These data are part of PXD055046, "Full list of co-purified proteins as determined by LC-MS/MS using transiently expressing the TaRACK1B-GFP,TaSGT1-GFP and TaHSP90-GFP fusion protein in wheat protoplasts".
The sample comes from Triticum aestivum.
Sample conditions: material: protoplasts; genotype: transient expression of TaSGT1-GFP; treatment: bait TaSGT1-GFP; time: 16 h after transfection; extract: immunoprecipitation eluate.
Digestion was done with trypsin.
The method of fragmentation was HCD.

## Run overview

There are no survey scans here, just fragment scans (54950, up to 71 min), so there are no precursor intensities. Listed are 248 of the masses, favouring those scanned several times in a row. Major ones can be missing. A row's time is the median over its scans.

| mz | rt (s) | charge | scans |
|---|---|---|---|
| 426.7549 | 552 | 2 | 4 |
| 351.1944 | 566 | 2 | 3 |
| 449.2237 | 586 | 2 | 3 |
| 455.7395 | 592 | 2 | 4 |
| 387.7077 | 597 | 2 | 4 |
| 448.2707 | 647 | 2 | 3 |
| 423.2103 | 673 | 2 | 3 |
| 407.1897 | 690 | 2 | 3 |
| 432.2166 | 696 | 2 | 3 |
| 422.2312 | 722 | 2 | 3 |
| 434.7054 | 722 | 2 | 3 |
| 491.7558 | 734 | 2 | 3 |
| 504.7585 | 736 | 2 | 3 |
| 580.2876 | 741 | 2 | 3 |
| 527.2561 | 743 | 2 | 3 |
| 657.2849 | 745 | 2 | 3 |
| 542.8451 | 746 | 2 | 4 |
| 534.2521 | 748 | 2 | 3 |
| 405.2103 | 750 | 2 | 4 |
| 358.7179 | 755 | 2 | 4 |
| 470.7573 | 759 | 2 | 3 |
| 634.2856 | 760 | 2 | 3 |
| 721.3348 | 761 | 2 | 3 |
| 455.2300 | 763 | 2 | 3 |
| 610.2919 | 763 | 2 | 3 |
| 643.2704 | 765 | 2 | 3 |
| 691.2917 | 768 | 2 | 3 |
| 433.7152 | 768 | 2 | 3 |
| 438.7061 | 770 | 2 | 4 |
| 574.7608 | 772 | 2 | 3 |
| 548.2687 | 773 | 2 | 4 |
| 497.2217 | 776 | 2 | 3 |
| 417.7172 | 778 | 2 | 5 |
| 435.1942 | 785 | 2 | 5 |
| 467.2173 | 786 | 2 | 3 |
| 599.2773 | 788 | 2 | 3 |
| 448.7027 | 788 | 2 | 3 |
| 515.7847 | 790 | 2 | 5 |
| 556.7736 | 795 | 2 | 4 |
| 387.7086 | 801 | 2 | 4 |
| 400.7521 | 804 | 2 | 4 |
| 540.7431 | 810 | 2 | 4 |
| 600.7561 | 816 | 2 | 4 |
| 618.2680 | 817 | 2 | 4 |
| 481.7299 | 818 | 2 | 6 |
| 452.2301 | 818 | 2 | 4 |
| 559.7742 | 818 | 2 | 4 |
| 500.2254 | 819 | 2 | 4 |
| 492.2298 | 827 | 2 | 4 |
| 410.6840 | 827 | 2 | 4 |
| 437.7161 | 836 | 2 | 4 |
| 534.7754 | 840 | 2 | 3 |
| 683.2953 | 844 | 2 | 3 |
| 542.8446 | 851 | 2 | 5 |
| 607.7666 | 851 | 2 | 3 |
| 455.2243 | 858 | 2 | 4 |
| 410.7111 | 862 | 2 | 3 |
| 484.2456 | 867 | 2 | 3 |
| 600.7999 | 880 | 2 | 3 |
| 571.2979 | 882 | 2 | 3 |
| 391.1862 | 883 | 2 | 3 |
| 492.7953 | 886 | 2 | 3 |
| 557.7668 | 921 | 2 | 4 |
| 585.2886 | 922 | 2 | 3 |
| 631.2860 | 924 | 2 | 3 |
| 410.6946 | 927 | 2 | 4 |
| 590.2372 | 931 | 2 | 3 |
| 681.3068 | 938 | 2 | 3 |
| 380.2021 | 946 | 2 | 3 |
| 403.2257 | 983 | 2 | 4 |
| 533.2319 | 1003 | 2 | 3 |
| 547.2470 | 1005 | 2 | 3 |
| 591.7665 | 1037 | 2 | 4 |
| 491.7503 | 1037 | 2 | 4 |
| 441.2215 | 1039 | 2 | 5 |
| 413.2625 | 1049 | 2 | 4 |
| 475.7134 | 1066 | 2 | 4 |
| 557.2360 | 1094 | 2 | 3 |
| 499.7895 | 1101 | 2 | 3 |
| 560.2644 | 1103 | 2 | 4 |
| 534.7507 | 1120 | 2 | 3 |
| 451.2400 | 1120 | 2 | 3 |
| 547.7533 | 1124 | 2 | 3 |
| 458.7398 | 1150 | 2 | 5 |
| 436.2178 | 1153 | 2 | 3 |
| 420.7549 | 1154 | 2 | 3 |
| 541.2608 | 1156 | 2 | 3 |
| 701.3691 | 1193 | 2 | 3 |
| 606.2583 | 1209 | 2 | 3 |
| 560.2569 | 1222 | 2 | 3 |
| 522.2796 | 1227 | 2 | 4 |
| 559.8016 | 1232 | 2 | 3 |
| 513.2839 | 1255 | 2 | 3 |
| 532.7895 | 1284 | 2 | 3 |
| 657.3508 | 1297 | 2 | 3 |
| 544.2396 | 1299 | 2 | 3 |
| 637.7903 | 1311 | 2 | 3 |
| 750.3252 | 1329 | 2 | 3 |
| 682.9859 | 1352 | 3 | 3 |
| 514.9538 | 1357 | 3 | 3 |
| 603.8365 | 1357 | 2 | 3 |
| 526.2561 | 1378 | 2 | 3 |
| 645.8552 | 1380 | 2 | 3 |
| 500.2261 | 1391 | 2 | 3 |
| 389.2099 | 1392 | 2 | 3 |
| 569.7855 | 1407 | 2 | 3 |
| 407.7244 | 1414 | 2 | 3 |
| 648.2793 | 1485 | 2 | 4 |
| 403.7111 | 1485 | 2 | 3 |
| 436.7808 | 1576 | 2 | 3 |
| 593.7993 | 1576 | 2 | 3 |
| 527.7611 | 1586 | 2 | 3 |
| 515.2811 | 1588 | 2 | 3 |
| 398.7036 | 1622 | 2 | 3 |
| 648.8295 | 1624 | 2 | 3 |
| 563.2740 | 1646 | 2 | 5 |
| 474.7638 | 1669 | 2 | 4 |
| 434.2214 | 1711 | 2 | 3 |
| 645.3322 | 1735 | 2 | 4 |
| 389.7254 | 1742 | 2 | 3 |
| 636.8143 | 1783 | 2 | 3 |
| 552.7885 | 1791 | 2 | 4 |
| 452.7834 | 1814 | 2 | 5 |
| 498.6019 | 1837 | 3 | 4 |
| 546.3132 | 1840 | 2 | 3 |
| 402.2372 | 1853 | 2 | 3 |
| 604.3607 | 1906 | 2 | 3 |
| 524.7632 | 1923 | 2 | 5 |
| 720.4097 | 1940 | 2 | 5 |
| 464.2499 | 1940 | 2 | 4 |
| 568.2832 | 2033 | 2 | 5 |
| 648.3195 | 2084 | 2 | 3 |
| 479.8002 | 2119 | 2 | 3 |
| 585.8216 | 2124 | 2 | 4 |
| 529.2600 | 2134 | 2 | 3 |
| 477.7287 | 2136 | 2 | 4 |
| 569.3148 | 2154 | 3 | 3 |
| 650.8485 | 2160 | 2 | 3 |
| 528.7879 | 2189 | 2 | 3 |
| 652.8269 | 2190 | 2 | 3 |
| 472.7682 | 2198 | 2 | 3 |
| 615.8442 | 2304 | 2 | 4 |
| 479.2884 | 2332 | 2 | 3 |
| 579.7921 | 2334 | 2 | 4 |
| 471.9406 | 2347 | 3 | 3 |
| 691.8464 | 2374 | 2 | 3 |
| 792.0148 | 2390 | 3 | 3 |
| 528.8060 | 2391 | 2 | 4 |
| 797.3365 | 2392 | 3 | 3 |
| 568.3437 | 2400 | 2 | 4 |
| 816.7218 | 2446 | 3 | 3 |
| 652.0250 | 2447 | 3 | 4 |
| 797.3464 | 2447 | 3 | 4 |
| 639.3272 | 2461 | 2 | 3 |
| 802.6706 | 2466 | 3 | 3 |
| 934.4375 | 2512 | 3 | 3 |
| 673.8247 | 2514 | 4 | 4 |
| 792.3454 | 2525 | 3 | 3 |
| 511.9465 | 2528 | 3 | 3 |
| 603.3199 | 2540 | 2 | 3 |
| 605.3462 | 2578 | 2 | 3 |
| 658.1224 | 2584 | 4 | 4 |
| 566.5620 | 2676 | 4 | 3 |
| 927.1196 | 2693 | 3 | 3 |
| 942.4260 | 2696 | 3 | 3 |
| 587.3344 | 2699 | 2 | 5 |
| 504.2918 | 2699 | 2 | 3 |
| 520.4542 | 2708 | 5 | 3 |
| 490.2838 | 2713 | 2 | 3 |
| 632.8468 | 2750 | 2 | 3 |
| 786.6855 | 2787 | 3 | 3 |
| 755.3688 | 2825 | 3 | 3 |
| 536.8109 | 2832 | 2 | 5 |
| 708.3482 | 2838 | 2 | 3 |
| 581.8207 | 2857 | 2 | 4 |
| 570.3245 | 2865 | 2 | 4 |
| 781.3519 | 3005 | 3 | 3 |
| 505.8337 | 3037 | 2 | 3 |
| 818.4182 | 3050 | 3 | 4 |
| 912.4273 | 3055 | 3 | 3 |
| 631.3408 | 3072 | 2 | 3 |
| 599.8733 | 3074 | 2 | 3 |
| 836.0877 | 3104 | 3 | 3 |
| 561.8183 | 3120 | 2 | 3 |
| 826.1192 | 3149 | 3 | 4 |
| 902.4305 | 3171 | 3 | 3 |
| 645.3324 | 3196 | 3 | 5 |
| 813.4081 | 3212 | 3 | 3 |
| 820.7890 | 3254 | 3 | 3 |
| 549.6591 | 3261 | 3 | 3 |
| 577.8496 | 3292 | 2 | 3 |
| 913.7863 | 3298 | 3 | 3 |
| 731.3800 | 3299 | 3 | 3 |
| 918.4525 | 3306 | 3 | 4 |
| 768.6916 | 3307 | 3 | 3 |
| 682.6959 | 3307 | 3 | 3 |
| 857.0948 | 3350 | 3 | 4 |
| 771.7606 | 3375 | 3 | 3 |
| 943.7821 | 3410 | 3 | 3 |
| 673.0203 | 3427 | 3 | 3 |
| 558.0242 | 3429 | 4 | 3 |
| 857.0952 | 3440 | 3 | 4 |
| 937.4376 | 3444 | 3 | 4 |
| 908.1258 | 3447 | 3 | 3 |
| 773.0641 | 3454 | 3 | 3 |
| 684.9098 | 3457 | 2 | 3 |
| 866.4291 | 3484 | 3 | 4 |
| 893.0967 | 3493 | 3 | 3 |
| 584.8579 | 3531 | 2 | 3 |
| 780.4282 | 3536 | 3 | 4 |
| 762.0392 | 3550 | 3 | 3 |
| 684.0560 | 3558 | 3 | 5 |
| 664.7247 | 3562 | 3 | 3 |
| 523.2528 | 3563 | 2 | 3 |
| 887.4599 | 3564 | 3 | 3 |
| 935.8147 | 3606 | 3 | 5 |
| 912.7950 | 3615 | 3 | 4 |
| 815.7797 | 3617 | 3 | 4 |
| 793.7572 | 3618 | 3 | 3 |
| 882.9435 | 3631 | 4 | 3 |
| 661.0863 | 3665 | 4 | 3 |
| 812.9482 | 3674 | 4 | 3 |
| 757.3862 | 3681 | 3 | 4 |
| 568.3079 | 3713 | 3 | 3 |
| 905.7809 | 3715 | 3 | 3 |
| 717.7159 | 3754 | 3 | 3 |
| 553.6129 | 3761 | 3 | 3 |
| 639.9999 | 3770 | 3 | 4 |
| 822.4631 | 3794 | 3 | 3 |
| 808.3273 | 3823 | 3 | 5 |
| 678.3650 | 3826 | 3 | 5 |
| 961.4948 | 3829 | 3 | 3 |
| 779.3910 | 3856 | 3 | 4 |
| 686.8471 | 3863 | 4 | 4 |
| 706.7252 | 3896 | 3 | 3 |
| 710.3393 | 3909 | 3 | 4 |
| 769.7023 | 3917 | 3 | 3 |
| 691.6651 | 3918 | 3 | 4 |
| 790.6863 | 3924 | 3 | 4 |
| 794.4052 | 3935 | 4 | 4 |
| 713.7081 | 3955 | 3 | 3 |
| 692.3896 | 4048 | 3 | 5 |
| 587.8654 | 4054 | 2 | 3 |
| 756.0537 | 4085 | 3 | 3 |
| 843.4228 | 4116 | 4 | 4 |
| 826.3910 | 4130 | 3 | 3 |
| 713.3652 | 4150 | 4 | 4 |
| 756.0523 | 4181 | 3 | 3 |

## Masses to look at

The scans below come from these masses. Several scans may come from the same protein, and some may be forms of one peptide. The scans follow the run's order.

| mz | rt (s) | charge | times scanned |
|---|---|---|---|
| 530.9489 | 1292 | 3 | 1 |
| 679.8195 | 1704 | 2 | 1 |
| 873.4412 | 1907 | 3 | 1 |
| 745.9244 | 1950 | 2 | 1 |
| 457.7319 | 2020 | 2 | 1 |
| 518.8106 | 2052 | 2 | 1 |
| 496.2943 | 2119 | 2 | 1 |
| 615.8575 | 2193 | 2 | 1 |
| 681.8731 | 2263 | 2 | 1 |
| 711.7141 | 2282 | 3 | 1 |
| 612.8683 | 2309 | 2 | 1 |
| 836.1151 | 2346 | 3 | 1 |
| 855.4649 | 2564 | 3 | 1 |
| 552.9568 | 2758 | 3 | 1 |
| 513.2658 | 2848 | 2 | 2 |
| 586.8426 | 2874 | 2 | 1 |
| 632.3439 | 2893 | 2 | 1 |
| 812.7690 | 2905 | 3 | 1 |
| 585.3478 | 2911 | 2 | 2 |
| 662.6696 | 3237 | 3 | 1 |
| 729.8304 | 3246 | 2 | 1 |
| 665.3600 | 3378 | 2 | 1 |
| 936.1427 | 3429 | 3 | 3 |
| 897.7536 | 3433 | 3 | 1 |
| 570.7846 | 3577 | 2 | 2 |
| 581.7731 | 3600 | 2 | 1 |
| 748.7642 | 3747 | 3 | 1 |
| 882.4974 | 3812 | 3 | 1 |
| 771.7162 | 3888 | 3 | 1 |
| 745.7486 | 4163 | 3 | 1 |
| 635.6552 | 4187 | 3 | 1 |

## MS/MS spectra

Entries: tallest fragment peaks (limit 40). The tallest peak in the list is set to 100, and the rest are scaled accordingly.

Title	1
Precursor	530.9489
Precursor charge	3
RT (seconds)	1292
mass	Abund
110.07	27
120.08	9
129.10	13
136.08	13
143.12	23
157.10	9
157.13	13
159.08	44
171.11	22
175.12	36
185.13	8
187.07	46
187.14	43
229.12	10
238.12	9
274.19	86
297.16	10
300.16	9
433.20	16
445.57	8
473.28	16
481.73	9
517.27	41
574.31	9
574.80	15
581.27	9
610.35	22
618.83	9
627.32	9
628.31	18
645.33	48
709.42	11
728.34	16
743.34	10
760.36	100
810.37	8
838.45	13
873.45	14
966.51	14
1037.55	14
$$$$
Call: VASPAQAQEVHANLR
Probability: 99%
Peak identities: imm(H) = 110.07; a2 = 143.12; b2 = 171.11; y1 = 175.12; internal PAQ = 297.16; y4 = 473.28; y10-H2O++ = 574.31; y10-NH3++ = 574.80; y5 = 610.35; y11++ = 618.83; y6 = 709.42; y7 = 838.45; y8 = 966.51; y9 = 1037.55
Likely co-fragmented peptide: DAIDQGADVR [z=2] - b2 = 187.07; y2 = 274.19; b3 = 300.16; y5 = 517.27; y6 = 645.33; y7 = 760.36; y8 = 873.45

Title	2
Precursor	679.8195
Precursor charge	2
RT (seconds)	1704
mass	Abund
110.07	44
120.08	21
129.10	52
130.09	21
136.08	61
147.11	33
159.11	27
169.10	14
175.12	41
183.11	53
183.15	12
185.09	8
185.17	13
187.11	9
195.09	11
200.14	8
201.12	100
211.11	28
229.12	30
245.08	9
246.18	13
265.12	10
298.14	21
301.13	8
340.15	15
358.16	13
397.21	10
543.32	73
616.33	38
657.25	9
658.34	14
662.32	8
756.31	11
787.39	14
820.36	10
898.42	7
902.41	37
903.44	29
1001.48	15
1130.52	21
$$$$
Call: EVEVDEDPAEVK
Probability: 99%
Peak identities: y1-H2O = 129.10; y1-NH3 = 130.09; y1 = 147.11; internal PA = 169.10; a2 = 201.12; b2-H2O = 211.11; b2 = 229.12; internal DE = 245.08; y2 = 246.18; internal PAE = 298.14; b3-H2O = 340.15; b3 = 358.16; internal PAEV = 397.21; y5 = 543.32; y6 = 658.34; y7 = 787.39; y8 = 902.41; y9 = 1001.48; y10 = 1130.52

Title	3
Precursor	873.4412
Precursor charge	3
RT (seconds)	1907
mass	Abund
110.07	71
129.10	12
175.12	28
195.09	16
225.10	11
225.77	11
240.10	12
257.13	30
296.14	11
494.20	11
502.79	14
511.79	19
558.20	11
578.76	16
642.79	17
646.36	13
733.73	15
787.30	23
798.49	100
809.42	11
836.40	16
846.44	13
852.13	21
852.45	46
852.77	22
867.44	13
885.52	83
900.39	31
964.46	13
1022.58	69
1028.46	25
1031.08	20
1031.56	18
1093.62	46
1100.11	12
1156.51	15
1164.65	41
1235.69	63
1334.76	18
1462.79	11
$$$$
Call: GM[Oxidation]SEHGTAIQQQVAAAHSPLAQTLR
Probability: 99%
Peak identities: imm(H) = 110.07; y1 = 175.12; internal HG = 195.09; internal HS = 225.10; internal QQ = 257.13; internal HGT = 296.14; b5-CH4SO = 494.20; y9-H2O++ = 502.79; y9++ = 511.79; b5 = 558.20; b11++ = 578.76; b12++ = 642.79; b8 = 787.30; y7 = 798.49; b9-CH4SO = 836.40; precursor-H2O+++ = 867.44; y8 = 885.52; b9 = 900.39; y9 = 1022.58; b10 = 1028.46; y20++ = 1031.08; y10 = 1093.62; b11 = 1156.51; y11 = 1164.65; y12 = 1235.69; y13 = 1334.76; y14 = 1462.79

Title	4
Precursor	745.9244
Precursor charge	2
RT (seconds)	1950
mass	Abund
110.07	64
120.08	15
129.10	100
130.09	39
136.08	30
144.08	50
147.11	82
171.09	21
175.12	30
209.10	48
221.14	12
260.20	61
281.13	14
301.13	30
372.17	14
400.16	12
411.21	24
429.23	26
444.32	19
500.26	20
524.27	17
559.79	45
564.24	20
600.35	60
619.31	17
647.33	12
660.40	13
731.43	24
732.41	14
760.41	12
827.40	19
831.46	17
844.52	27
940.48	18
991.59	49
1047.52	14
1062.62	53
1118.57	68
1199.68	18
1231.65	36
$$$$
Call: KYHAFLASEAIIK
Probability: 99%
Peak identities: imm(H) = 110.07; imm(F) = 120.08; y1-H2O = 129.10; y1-NH3 = 130.09; imm(Y) = 136.08; y1 = 147.11; internal HA = 209.10; y2 = 260.20; internal YH = 301.13; internal YHA = 372.17; b3-H2O = 411.21; b3 = 429.23; y4 = 444.32; b4 = 500.26; b9++ = 524.27; b10++ = 559.79; y11++ = 600.35; b5 = 647.33; y6 = 660.40; y7 = 731.43; b6 = 760.41; b7 = 831.46; y8 = 844.52; y9 = 991.59; b9 = 1047.52; y10 = 1062.62; b10 = 1118.57; y11 = 1199.68; b11 = 1231.65

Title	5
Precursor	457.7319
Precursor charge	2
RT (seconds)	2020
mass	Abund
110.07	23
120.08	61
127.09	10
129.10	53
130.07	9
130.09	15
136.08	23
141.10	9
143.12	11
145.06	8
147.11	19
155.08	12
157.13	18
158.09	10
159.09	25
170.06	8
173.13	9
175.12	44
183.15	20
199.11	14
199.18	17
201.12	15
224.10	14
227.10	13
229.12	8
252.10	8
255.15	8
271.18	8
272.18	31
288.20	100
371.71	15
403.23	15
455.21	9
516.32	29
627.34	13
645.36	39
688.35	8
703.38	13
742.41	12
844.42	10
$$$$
Call: DGPELDIR
Probability: 99%
Peak identities: a2 = 145.06; y1-NH3 = 158.09; y1 = 175.12; b3-H2O = 252.10; y2-NH3 = 271.18; y2 = 288.20; y6++ = 371.71; y3 = 403.23; internal PELD = 455.21; y4 = 516.32; y5-H2O = 627.34; y5 = 645.36; y6 = 742.41

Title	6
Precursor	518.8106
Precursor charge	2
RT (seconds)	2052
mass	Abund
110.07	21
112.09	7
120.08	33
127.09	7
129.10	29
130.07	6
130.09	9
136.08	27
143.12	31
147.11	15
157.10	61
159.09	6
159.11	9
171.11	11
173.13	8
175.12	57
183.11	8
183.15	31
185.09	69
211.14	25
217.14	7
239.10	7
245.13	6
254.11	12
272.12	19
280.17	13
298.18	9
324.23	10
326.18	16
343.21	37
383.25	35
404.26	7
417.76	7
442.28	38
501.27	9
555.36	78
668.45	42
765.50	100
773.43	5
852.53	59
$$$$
Call: SPSPLLVPAR
Probability: 99%
Peak identities: imm(R-NH3) = 112.09; a2 = 157.10; y1 = 175.12; internal PL-CO = 183.15; b2 = 185.09; internal PL = 211.14; b3-H2O = 254.11; b3 = 272.12; internal SPL-H2O = 280.17; internal SPL = 298.18; internal PLL = 324.23; y3-NH3 = 326.18; y3 = 343.21; y7++ = 383.25; y8-H2O++ = 417.76; y4 = 442.28; y5 = 555.36; y6 = 668.45; y7 = 765.50; y8 = 852.53

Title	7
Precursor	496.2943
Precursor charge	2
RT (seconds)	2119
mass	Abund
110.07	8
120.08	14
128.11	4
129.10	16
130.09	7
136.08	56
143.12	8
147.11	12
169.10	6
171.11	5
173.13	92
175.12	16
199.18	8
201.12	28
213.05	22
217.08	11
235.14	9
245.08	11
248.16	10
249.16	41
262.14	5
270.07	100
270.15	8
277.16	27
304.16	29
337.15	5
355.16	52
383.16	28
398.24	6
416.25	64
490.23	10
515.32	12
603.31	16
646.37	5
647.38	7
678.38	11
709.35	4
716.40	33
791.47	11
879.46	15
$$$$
Call: SILYVPATK
Probability: 99%
Peak identities: y1-H2O = 129.10; y1-NH3 = 130.09; imm(Y) = 136.08; y1 = 147.11; internal PA = 169.10; a2 = 173.13; b2 = 201.12; y2 = 248.16; y5-H2O++ = 249.16; internal PAT = 270.15; internal LY = 277.16; y4-H2O = 398.24; y4 = 416.25; y5 = 515.32; y6 = 678.38; y7 = 791.47

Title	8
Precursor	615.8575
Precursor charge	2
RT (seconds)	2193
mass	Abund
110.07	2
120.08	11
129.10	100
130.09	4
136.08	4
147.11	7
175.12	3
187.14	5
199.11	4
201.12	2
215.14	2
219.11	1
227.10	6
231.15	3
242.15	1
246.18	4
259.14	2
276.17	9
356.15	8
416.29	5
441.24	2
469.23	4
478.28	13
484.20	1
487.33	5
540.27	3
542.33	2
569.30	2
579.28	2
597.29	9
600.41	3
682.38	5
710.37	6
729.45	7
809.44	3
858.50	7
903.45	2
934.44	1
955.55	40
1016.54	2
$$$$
Call: FKPEEIAGIVK
Probability: 99%
Peak identities: imm(F) = 120.08; y1-H2O = 129.10; y1-NH3 = 130.09; y1 = 147.11; internal IAG = 242.15; y2 = 246.18; b2-NH3 = 259.14; b2 = 276.17; internal PEE = 356.15; y4 = 416.29; y9++ = 478.28; y5 = 487.33; internal PEEIA = 540.27; y10++ = 542.33; internal PEEIAG = 597.29; y6 = 600.41; y7 = 729.45; y8 = 858.50; y9 = 955.55

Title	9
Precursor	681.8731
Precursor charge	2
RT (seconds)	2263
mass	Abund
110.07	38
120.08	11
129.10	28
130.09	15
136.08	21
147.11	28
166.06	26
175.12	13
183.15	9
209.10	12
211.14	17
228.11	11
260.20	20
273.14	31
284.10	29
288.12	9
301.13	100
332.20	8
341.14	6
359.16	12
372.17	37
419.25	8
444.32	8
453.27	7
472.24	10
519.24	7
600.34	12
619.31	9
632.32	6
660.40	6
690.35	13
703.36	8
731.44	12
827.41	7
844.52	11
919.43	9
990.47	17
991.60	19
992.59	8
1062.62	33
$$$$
Compared with scan 4, the neutral mass is about 128.10 Da lighter. The peaks in common include that scan's y1, y2, y4, y6, y7, y8, y10 and y11++. Shifted by that mass: that scan's b3 to 301.13 (b2 here), b4 to 372.17 (b3 here), b5 to 519.24 (b4 here), b6 to 632.32 (b5 here), b7 to 703.36 (b6 here).
Call: YHAFLASEAIIK
Probability: 99%
Peak identities: imm(H) = 110.07; imm(F) = 120.08; y1-H2O = 129.10; y1-NH3 = 130.09; imm(Y) = 136.08; y1 = 147.11; internal HA = 209.10; y2 = 260.20; a2 = 273.14; internal ASE = 288.12; b2 = 301.13; internal AFL = 332.20; internal ASEA = 359.16; b3 = 372.17; y4 = 444.32; b4 = 519.24; y11++ = 600.34; b5 = 632.32; y6 = 660.40; b6 = 703.36; y7 = 731.44; y8 = 844.52; b8 = 919.43; b9 = 990.47; y10 = 1062.62

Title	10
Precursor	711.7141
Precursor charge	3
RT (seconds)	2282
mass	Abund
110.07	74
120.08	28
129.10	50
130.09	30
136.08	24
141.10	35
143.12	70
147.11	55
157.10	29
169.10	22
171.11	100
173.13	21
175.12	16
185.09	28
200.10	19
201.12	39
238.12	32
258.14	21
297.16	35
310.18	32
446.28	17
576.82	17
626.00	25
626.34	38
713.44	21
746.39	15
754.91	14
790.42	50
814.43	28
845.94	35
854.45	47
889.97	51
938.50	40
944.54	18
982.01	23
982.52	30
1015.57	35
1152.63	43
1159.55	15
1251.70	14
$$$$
Relative to scan 1, this peptide measures about 542.30 Da heavier. The peaks in common include that scan's b2. Moved by the same mass, divided by the ion's charge: that scan's y4 to 1015.57 (y8 here), y5 to 1152.63 (y9 here), y6 to 1251.70 (y10 here), y11++ to 889.97 (y15++ here).
Call: VASPAQAQEVHANLRDWLK
Probability: 99%
Peak identities: imm(H) = 110.07; y1-H2O = 129.10; y1-NH3 = 130.09; internal PA-CO = 141.10; a2 = 143.12; y1 = 147.11; internal SP-CO = 157.10; internal PA = 169.10; b2 = 171.11; internal SP = 185.09; internal AQ = 200.10; b3 = 258.14; internal PAQ = 297.16; y3 = 446.28; y9++ = 576.82; y16+++ = 626.00; y16+++ isotope = 626.34; y12-NH3++ = 746.39; y12++ = 754.91; y13++ = 790.42; y14-NH3++ = 845.94; y14++ = 854.45; y15++ = 889.97; y16++ = 938.50; y7 = 944.54; y17++ = 982.01; y17++ isotope = 982.52; y8 = 1015.57; y9 = 1152.63; y10 = 1251.70

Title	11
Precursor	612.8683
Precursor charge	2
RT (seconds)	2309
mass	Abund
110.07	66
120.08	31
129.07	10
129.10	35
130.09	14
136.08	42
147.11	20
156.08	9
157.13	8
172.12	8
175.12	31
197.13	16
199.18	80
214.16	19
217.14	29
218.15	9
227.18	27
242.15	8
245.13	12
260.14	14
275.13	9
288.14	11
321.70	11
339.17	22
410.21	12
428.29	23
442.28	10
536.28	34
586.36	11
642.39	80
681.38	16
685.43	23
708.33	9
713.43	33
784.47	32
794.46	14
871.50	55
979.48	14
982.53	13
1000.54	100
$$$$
Call: QLNAIVSAPIAK
Probability: 99%
Peak identities: y1-H2O = 129.10; y1-NH3 = 130.09; y1 = 147.11; a2 = 214.16; y2 = 218.15; b2 = 242.15; b3-NH3 = 339.17; b4-NH3 = 410.21; y4 = 428.29; y6 = 586.36; y7 = 685.43
Likely co-fragmented peptide: LIESAAPGIISR [z=2] - y1 = 175.12; b2 = 227.18; y6 = 642.39; y7 = 713.43; y8 = 784.47; y9 = 871.50; y10 = 1000.54

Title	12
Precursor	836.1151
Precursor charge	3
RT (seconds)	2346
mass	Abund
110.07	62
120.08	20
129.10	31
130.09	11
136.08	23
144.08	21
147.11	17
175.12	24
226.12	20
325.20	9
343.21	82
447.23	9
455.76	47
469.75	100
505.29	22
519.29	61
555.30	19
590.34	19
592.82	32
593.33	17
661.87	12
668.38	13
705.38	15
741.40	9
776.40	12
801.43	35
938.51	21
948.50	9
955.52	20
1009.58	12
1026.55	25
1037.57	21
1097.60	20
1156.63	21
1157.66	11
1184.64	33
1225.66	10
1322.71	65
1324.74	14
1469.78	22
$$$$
Call: RPAPPAPGGHVFPQAASTVLPDPAR
Probability: 99%
Peak identities: imm(H) = 110.07; imm(F) = 120.08; y1 = 175.12; internal PQ = 226.12; b3 = 325.20; y3 = 343.21; b10++ = 469.75; b11++ = 519.29; y5 = 555.30; b6 = 590.34; b12++ = 592.82; y13++ = 661.87; y6 = 668.38; b14++ = 705.38; b9 = 801.43; b10 = 938.51; y9 = 955.52; y10 = 1026.55; b11 = 1037.57; y11 = 1097.60; b12 = 1184.64; y12 = 1225.66; y13 = 1322.71; y14 = 1469.78

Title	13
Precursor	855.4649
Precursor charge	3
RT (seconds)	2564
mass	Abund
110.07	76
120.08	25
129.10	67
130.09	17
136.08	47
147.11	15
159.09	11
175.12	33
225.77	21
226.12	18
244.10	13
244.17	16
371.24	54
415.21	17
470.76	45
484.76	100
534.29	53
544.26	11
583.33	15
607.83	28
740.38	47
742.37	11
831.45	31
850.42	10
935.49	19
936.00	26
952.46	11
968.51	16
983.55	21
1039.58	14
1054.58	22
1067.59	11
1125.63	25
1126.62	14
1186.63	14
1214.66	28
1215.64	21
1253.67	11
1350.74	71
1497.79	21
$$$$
Call: RPAPPSPAGHVFPQAASTVLPDPVR
Probability: 90%
Peak identities: imm(H) = 110.07; imm(F) = 120.08; y1 = 175.12; internal PQ = 226.12; y3 = 371.24; b10++ = 484.76; b11++ = 534.29; y5 = 583.33; b12++ = 607.83; b9 = 831.45; b10 = 968.51; y9 = 983.55; a11 = 1039.58; y10 = 1054.58; b11 = 1067.59; y11 = 1125.63; b24-H2O++ = 1186.63; b12 = 1214.66; y12 = 1253.67; y13 = 1350.74; y14 = 1497.79

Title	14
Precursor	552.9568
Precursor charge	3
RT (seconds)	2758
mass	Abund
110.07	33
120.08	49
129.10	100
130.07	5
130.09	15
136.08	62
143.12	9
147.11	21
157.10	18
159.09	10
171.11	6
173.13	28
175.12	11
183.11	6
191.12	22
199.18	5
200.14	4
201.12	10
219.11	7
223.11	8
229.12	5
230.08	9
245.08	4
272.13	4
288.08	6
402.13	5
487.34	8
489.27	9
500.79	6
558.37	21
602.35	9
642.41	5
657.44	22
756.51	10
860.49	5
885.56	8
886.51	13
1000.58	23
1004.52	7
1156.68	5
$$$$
Call: GVNDDGVDEVVAALRK
Probability: 99%
Peak identities: a2 = 129.10; y1-NH3 = 130.09; internal VA-CO = 143.12; y1 = 147.11; b2 = 157.10; internal VA = 171.11; y3-NH3++ = 200.14; internal EV-CO = 201.12; internal EV = 229.12; internal ND = 230.08; internal DE = 245.08; internal DGV = 272.13; internal DDG = 288.08; internal NDDG = 402.13; y4 = 487.34; y9++ = 500.79; y5 = 558.37; y6 = 657.44; y7 = 756.51; y8 = 885.56; y9 = 1000.58; y11 = 1156.68

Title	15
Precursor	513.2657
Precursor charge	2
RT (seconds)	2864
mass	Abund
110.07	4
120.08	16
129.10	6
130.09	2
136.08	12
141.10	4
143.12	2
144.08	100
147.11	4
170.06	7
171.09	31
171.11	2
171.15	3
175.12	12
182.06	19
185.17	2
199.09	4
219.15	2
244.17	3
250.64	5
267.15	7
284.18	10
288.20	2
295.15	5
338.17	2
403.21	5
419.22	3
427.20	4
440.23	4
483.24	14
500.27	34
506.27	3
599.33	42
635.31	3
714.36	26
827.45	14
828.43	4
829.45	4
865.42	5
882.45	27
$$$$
Call: unidentified

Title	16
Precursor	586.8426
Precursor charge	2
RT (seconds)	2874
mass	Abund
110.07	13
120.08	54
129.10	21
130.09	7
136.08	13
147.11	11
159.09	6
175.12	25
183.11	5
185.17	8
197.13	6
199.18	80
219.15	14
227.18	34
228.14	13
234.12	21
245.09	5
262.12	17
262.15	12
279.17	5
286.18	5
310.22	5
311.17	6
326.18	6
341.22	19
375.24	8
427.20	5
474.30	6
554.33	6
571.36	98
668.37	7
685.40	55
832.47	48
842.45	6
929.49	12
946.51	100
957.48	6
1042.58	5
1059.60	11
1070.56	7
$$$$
Call: LLNFNPVISR
Probability: 99%
Peak identities: imm(F) = 120.08; y1 = 175.12; internal PV = 197.13; a2 = 199.18; b2 = 227.18; internal LN = 228.14; internal NF-CO = 234.12; internal NF = 262.12; y2 = 262.15; y5++ = 286.18; internal PVI = 310.22; internal NPV = 311.17; b3 = 341.22; y3 = 375.24; y4 = 474.30; y5-NH3 = 554.33; y5 = 571.36; y6-NH3 = 668.37; y6 = 685.40; y7 = 832.47; y8-NH3 = 929.49; y8 = 946.51; y9-NH3 = 1042.58; y9 = 1059.60

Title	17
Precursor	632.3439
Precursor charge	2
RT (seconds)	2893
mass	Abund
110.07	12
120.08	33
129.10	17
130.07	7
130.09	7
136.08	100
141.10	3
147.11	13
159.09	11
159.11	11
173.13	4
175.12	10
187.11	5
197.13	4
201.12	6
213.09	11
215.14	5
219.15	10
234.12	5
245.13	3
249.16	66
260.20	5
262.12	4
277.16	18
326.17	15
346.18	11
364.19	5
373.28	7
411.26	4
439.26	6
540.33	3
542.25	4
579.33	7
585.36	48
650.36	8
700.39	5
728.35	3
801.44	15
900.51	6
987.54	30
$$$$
Call: YLSVTDPDLLK
Probability: 99%
Peak identities: y1-H2O = 129.10; y1-NH3 = 130.09; imm(Y) = 136.08; y1 = 147.11; internal SV-CO = 159.11; internal LS-CO = 173.13; internal SV = 187.11; internal LS = 201.12; internal DP = 213.09; a2 = 249.16; y2 = 260.20; b2 = 277.16; internal PDL = 326.17; b3-H2O = 346.18; b3 = 364.19; y3 = 373.28; internal PDLL = 439.26; y5 = 585.36; y6 = 700.39; y7 = 801.44; y8 = 900.51; y9 = 987.54

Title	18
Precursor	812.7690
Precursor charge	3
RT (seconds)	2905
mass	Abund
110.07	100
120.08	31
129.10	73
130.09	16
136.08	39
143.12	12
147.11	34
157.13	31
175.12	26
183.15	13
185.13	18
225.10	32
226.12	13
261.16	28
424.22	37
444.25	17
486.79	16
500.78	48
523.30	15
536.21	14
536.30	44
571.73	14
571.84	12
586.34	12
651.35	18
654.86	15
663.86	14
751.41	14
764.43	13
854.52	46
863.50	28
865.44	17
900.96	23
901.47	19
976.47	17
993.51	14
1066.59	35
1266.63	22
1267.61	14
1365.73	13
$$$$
Call: IADTLHLVHAVSSVQNDLVYNK
Probability: 99%
Peak identities: imm(H) = 110.07; y1-H2O = 129.10; y1-NH3 = 130.09; imm(Y) = 136.08; y1 = 147.11; a2 = 157.13; b2 = 185.13; y2 = 261.16; y3 = 424.22; b9++ = 500.78; y4 = 523.30; b10++ = 536.30; b6 = 651.35; b13-H2O++ = 663.86; y6 = 751.41; b7 = 764.43; b8 = 863.50; y7 = 865.44; b17++ = 900.96; y8-NH3 = 976.47; y8 = 993.51; y11 = 1266.63

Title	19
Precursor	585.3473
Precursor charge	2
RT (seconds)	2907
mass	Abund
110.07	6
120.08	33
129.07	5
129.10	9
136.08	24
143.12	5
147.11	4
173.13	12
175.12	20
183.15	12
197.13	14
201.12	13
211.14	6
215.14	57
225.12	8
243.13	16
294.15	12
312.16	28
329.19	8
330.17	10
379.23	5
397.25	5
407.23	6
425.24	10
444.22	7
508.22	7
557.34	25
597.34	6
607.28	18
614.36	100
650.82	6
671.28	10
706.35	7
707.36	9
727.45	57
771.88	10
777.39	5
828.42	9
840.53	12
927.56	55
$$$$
Call: EISLLGPTIAR
Probability: 99%
Peak identities: internal IS-CO = 173.13; y1 = 175.12; internal IS = 201.12; a2 = 215.14; b2-H2O = 225.12; b2 = 243.13; b3-H2O = 312.16; b3 = 330.17; b4-H2O = 425.24; y5 = 557.34; y6-NH3 = 597.34; y6 = 614.36; y7 = 727.45; y8 = 840.53; y9 = 927.56

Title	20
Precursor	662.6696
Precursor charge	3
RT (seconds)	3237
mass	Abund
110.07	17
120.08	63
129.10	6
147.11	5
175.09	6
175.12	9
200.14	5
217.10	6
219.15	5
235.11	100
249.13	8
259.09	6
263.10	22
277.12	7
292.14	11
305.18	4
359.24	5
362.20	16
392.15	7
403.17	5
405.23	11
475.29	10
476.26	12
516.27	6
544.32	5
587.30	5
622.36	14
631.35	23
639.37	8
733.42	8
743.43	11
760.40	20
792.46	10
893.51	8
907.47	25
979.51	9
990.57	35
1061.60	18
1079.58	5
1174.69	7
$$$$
Call: DFEEPGHLAPTGLFLGGTK
Probability: 99%
Peak identities: imm(H) = 110.07; imm(F) = 120.08; y1-H2O = 129.10; y1 = 147.11; a2 = 235.11; internal FE-CO = 249.13; internal EE = 259.09; b2 = 263.10; internal FE = 277.12; internal PGH = 292.14; y3 = 305.18; y4 = 362.20; b3 = 392.15; internal PGHL = 405.23; y5 = 475.29; internal PGHLA = 476.26; y6 = 622.36; y15++ = 733.42; y8 = 792.46; y9 = 893.51; y10 = 990.57; y11 = 1061.60; y12 = 1174.69

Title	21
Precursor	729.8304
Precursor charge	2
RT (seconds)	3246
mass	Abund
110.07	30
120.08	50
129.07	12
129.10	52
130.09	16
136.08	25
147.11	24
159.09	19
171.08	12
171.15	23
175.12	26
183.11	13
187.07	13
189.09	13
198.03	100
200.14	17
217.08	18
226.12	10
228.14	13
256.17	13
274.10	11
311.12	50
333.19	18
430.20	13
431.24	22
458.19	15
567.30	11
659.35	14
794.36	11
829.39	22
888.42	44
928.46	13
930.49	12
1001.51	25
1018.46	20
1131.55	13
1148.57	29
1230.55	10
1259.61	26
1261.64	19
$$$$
Call: TDGEQVDFSFWK
Probability: 99%
Peak identities: imm(F) = 120.08; y1-H2O = 129.10; y1-NH3 = 130.09; y1 = 147.11; imm(W) = 159.09; a2 = 189.09; b2 = 217.08; b3 = 274.10; y2 = 333.19; y4 = 567.30; y6 = 829.39; y7 = 928.46

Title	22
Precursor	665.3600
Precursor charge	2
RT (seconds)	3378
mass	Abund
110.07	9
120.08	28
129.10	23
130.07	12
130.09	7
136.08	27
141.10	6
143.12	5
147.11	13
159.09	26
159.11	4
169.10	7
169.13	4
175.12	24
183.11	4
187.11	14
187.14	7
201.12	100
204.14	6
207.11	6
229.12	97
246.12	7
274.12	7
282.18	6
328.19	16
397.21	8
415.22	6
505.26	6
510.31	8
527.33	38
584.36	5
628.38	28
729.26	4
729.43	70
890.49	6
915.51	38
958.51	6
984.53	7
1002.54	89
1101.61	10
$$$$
Call: DLVSWTTPALAR
Probability: 99%
Peak identities: internal PA-CO = 141.10; imm(W) = 159.09; internal VS-CO = 159.11; internal PA = 169.10; y1 = 175.12; internal VS = 187.11; a2 = 201.12; b2 = 229.12; internal SW-CO = 246.12; internal SW = 274.12; internal PAL = 282.18; b3 = 328.19; b4-H2O = 397.21; b4 = 415.22; y5-NH3 = 510.31; y5 = 527.33; y6 = 628.38; y7 = 729.43; y8 = 915.51; y9-H2O = 984.53; y9 = 1002.54; y10 = 1101.61

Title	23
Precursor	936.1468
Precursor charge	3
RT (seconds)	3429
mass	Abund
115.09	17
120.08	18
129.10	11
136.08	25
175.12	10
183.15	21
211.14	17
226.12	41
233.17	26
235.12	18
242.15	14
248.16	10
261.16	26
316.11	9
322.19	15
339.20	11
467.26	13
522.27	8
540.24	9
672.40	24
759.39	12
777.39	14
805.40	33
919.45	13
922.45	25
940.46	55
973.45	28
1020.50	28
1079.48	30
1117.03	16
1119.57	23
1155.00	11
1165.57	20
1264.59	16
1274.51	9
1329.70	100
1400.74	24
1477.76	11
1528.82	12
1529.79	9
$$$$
Call: HPSVTPASYPQIQAPIVTNPAFWER
Probability: 99%
Peak identities: imm(F) = 120.08; imm(Y) = 136.08; y1 = 175.12; internal PI-CO = 183.15; internal PI = 211.14; internal PQ = 226.12; b2 = 235.12; internal QI = 242.15; internal PQI = 339.20; internal PQIQ = 467.26; b5 = 522.27; b8-H2O = 759.39; b8 = 777.39; y6 = 805.40; y7 = 919.45; b9-H2O = 922.45; b9 = 940.46; y8 = 1020.50; y9 = 1119.57; b11 = 1165.57; y11 = 1329.70; y12 = 1400.74; b14 = 1477.76

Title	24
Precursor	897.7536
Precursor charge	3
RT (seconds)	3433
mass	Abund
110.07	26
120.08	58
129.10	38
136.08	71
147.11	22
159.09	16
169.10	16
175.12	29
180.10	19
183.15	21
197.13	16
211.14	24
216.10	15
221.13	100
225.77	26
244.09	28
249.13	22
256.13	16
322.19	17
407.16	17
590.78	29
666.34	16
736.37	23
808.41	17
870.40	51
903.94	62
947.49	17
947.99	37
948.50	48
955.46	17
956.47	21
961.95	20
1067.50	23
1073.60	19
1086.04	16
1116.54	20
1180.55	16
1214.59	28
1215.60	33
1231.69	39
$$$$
Call: TFNEYLDPLASSHFTTEGEVEFR selected as M+2
Probability: 85%
Peak identities: imm(H) = 110.07; imm(F) = 120.08; imm(Y) = 136.08; y1 = 175.12; a2 = 221.13; b2 = 249.13; y2 = 322.19; internal NEY = 407.16; y6 = 736.37; y16++ = 903.94; y9 = 1067.50; y10 = 1214.59

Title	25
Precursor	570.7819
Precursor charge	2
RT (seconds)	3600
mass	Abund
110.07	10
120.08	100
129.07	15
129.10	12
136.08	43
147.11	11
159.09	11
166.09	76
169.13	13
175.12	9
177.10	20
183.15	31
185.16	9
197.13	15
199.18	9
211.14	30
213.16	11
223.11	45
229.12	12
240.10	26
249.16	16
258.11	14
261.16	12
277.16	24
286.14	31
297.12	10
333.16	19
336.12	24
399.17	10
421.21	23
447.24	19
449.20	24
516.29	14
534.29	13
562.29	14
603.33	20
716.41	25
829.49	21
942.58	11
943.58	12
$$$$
Call: LGDYLVEQGF
Probability: 99%
Peak identities: imm(F) = 120.08; imm(Y) = 136.08; y1 = 166.09; y2 = 223.11; b3 = 286.14; y3-H2O = 333.16; internal GDY = 336.12; a4 = 421.21; b4 = 449.20; a5 = 534.29; b5 = 562.29
Likely co-fragmented peptide: VPLILGVWGGK [z=2] - y1 = 147.11; b2 = 197.13; y3 = 261.16; y4 = 447.24; y6 = 603.33; y7 = 716.41; y8 = 829.49; y9 = 942.58

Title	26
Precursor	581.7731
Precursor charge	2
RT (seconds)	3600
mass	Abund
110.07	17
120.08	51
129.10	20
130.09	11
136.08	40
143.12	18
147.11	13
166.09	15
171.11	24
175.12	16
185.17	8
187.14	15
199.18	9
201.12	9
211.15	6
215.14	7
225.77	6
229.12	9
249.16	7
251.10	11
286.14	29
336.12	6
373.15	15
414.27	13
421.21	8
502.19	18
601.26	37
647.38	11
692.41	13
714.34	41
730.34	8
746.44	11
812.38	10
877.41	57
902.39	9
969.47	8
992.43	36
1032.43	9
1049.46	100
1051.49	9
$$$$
Call: LGDYLVEQGF, carrying a sodium ion in place of a proton (+21.982 Da) at an undetermined site
Probability: 90%
Peak identities: imm(F) = 120.08; imm(Y) = 136.08; a2 = 143.12; y1 = 166.09; b2 = 171.11; b3 = 286.14; y4 = 502.19; y5 = 601.26; y6 = 714.34; b7 = 812.38; y7 = 877.41; y8 = 992.43; y9-NH3 = 1032.43; y9 = 1049.46

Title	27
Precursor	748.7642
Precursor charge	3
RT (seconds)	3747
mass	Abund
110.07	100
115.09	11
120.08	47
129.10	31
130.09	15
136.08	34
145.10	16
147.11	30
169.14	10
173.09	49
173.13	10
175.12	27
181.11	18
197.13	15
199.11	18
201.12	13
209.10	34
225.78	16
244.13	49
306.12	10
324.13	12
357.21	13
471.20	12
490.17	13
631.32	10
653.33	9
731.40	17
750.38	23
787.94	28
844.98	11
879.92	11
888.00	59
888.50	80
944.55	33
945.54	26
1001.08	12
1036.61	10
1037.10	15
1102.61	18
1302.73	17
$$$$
Call: TAALISLITSYSLANPSRPLR
Probability: 90%
Peak identities: imm(Y) = 136.08; a2 = 145.10; b2 = 173.09; y1 = 175.12; b3 = 244.13; b4 = 357.21; y13++ = 731.40; y14++ = 787.94; y16++ = 888.00; y16++ isotope = 888.50; y17++ = 944.55; y18++ = 1001.08; y19++ = 1036.61

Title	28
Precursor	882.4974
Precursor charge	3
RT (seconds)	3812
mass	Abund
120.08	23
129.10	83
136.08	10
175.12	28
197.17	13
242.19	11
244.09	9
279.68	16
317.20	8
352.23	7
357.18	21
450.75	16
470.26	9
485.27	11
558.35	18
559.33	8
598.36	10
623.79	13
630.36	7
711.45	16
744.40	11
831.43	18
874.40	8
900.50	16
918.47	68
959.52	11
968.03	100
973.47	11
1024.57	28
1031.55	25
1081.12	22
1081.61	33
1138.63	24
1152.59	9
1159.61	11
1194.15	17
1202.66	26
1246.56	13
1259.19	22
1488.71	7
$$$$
Call: KLQDLLPSIINQLGPDNLDNLRR
Probability: 90%
Peak identities: y1 = 175.12; b2 = 242.19; internal QD = 244.09; y4++ = 279.68; b3-H2O = 352.23; internal LQD = 357.18; y7++ = 450.75; internal LQDL = 470.26; b4 = 485.27; y4 = 558.35; b5 = 598.36; b6 = 711.45; y7 = 900.50; y17-NH3++ = 959.52; y17++ = 968.03; y18++ = 1024.57; y19++ = 1081.12; y20++ = 1138.63; y10-NH3 = 1152.59; y21-NH3++ = 1194.15; y21++ = 1202.66; y22++ = 1259.19

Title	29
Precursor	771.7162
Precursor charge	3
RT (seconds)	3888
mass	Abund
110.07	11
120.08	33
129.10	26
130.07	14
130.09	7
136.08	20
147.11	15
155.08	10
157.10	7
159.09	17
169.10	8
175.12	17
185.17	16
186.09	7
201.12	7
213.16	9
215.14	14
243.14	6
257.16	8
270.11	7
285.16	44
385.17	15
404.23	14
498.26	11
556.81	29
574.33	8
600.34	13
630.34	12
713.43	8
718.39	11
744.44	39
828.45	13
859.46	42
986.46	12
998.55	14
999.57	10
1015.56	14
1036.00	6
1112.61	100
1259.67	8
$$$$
Call: none found

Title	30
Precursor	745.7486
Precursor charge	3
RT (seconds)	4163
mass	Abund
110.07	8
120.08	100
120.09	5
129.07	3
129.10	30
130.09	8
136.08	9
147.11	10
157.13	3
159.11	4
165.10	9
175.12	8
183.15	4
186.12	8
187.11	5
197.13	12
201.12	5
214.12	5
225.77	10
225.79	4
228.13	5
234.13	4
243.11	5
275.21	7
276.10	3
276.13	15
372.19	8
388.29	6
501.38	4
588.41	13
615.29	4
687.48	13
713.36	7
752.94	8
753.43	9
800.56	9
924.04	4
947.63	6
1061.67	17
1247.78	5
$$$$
Call: [Gln->pyro-Glu]-QIFQNVQM[Oxidation]SVNFLVSLLKK
Probability: 99%
Peak identities: imm(F) = 120.08; y1-H2O = 129.10; y1-NH3 = 130.09; y1 = 147.11; internal SV-CO = 159.11; internal NV-CO = 186.12; internal SV = 187.11; a2 = 197.13; internal SL = 201.12; internal NV = 214.12; internal VQ = 228.13; internal QN = 243.11; y2 = 275.21; internal QM[Oxidation] = 276.10; internal FQ = 276.13; b3 = 372.19; y3 = 388.29; y4 = 501.38; y5 = 588.41; y6 = 687.48; b6 = 713.36; y13-H2O++ = 752.94; y13-NH3++ = 753.43; y7 = 800.56; y8 = 947.63; y9 = 1061.67; y11 = 1247.78

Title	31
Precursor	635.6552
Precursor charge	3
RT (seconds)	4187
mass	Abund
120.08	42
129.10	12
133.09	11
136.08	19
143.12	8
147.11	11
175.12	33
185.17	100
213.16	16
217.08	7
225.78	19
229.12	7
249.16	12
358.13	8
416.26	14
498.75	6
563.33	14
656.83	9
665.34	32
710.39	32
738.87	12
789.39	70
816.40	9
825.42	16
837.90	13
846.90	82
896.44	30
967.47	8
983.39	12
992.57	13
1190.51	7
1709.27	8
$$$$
Call: not identified

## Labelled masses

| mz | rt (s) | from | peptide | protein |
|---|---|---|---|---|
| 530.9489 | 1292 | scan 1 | VASPAQAQEVHANLR | tpis |
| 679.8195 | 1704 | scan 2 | EVEVDEDPAEVK | Histidine kinase/HSP90-like ATPase domain-containing protein (A0A3B6MP73) |
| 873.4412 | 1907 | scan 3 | GM[Oxidation]SEHGTAIQQQVAAAHSPLAQTLR | Enhancer of mRNA-decapping protein 4 WD40 repeat region domain-containing protein (A0A9R1M510) |
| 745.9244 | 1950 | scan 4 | KYHAFLASEAIIK | Ribosomal protein (Q5I7L3) |
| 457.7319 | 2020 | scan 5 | DGPELDIR | Histidine kinase/HSP90-like ATPase domain-containing protein (A0A3B6MP73) |
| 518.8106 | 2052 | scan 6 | SPSPLLVPAR | Proteasome subunit beta (A0A9R1KU26) |
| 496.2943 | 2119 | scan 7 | SILYVPATK | Histidine kinase/HSP90-like ATPase domain-containing protein (A0A3B6MP73) |
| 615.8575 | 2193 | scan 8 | FKPEEIAGIVK | Profilin (A0A9R1MY71) (or a close relative) |
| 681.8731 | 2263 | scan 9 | YHAFLASEAIIK | Ribosomal protein (Q5I7L3) |
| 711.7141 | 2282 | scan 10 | VASPAQAQEVHANLRDWLK | tpis |
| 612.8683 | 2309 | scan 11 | QLNAIVSAPIAK | Enhancer of mRNA-decapping protein 4 WD40 repeat region domain-containing protein (A0A9R1M510) |
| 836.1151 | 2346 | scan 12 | RPAPPAPGGHVFPQAASTVLPDPAR | glucan endo-1,3-beta-D-glucosidase (A0A3B6MRE2) |
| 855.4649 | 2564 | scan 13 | RPAPPSPAGHVFPQAASTVLPDPVR | a variant or close relative of glucan endo-1,3-beta-D-glucosidase (A0A3B6MRE2) |
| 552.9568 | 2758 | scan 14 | GVNDDGVDEVVAALRK | glucan endo-1,3-beta-D-glucosidase (A0A3B6MRE2) |
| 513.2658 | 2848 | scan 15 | unlabelled | - |
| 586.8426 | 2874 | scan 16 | LLNFNPVISR | DNA 5'-3' helicase (A0A3B5XWS5) |
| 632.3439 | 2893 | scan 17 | YLSVTDPDLLK | Histidine kinase/HSP90-like ATPase domain-containing protein (A0A3B6MP73) |
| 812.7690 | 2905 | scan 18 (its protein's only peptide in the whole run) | IADTLHLVHAVSSVQNDLVYNK | UspA domain-containing protein (A0A9R1IA26) (rests on one peptide) |
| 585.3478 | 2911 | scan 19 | EISLLGPTIAR | Enhancer of mRNA-decapping protein 4 WD40 repeat region domain-containing protein (A0A9R1M510) |
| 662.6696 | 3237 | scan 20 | DFEEPGHLAPTGLFLGGTK | Profilin (A0A9R1MY71) (or a close relative) |
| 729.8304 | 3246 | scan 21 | TDGEQVDFSFWK | Protein DCL, chloroplastic (A0A9R1LM34) |
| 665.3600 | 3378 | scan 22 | DLVSWTTPALAR | glucan endo-1,3-beta-D-glucosidase (A0A3B6MRE2) |
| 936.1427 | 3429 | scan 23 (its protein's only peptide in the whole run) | HPSVTPASYPQIQAPIVTNPAFWER | Uncharacterized protein (A0A3B6HXD1) (rests on one peptide) |
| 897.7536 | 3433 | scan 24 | TFNEYLDPLASSHFTTEGEVEFR selected as M+2 | Histidine kinase/HSP90-like ATPase domain-containing protein (A0A3B6MP73) |
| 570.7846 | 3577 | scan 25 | LGDYLVEQGF | Profilin (A0A9R1MY71) |
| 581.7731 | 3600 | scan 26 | LGDYLVEQGF with a sodium ion in place of a proton (+21.982 Da) (unlocalised) | Profilin (A0A9R1MY71) |
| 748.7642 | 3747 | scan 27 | TAALISLITSYSLANPSRPLR | DNA 5'-3' helicase (A0A3B5XWS5) |
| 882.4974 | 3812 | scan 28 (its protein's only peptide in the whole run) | KLQDLLPSIINQLGPDNLDNLRR | Nascent polypeptide-associated complex subunit beta (A0A3B5YWS1) (rests on one peptide) |
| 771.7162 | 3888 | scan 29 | unlabelled | - |
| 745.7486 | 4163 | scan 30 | [Gln->pyro-Glu]-QIFQNVQM[Oxidation]SVNFLVSLLKK | a variant or close relative of Ribosomal protein (Q5I7L3) |
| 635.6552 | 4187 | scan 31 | unlabelled | - |

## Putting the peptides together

- Scans 1 and 10: 2 peptides of Triosephosphate isomerase, cytosolic (tpis, Q9FS79). These scans cover residues 176-194 of its 253 residues.
- Scans 2, 5, 7, 17 and 24: 5 peptides of Histidine kinase/HSP90-like ATPase domain-containing protein (A0A3B6MP73). These scans cover residues 295-313, 471-482 and 536-567 of its 957 residues.
- Scans 3, 11 and 19: 3 peptides of Enhancer of mRNA-decapping protein 4 WD40 repeat region domain-containing protein (CFC21_102266, A0A9R1M510). These scans cover residues 905-916, 985-995 and 1087-1111 of its 1308 residues.
- Scans 4, 9 and 30: 3 peptides of Ribosomal protein (LOC606334, Q5I7L3) or of its close relatives.
- Scans 8, 20, 25 and 26: 3 peptides of Profilin (CFC21_096045, A0A9R1MY71). These scans cover residues 42-71 and 122-131 of its 131 residues. 2 of the peptides could also come from a close relative.
- Scans 12, 13, 14 and 22: 4 peptides of glucan endo-1,3-beta-D-glucosidase (A0A3B6MRE2) or of its close relatives.
- Scans 16 and 27: 2 peptides of DNA 5'-3' helicase (LOC123191077, A0A3B5XWS5). These scans cover residues 49-69 and 473-482 of its 758 residues.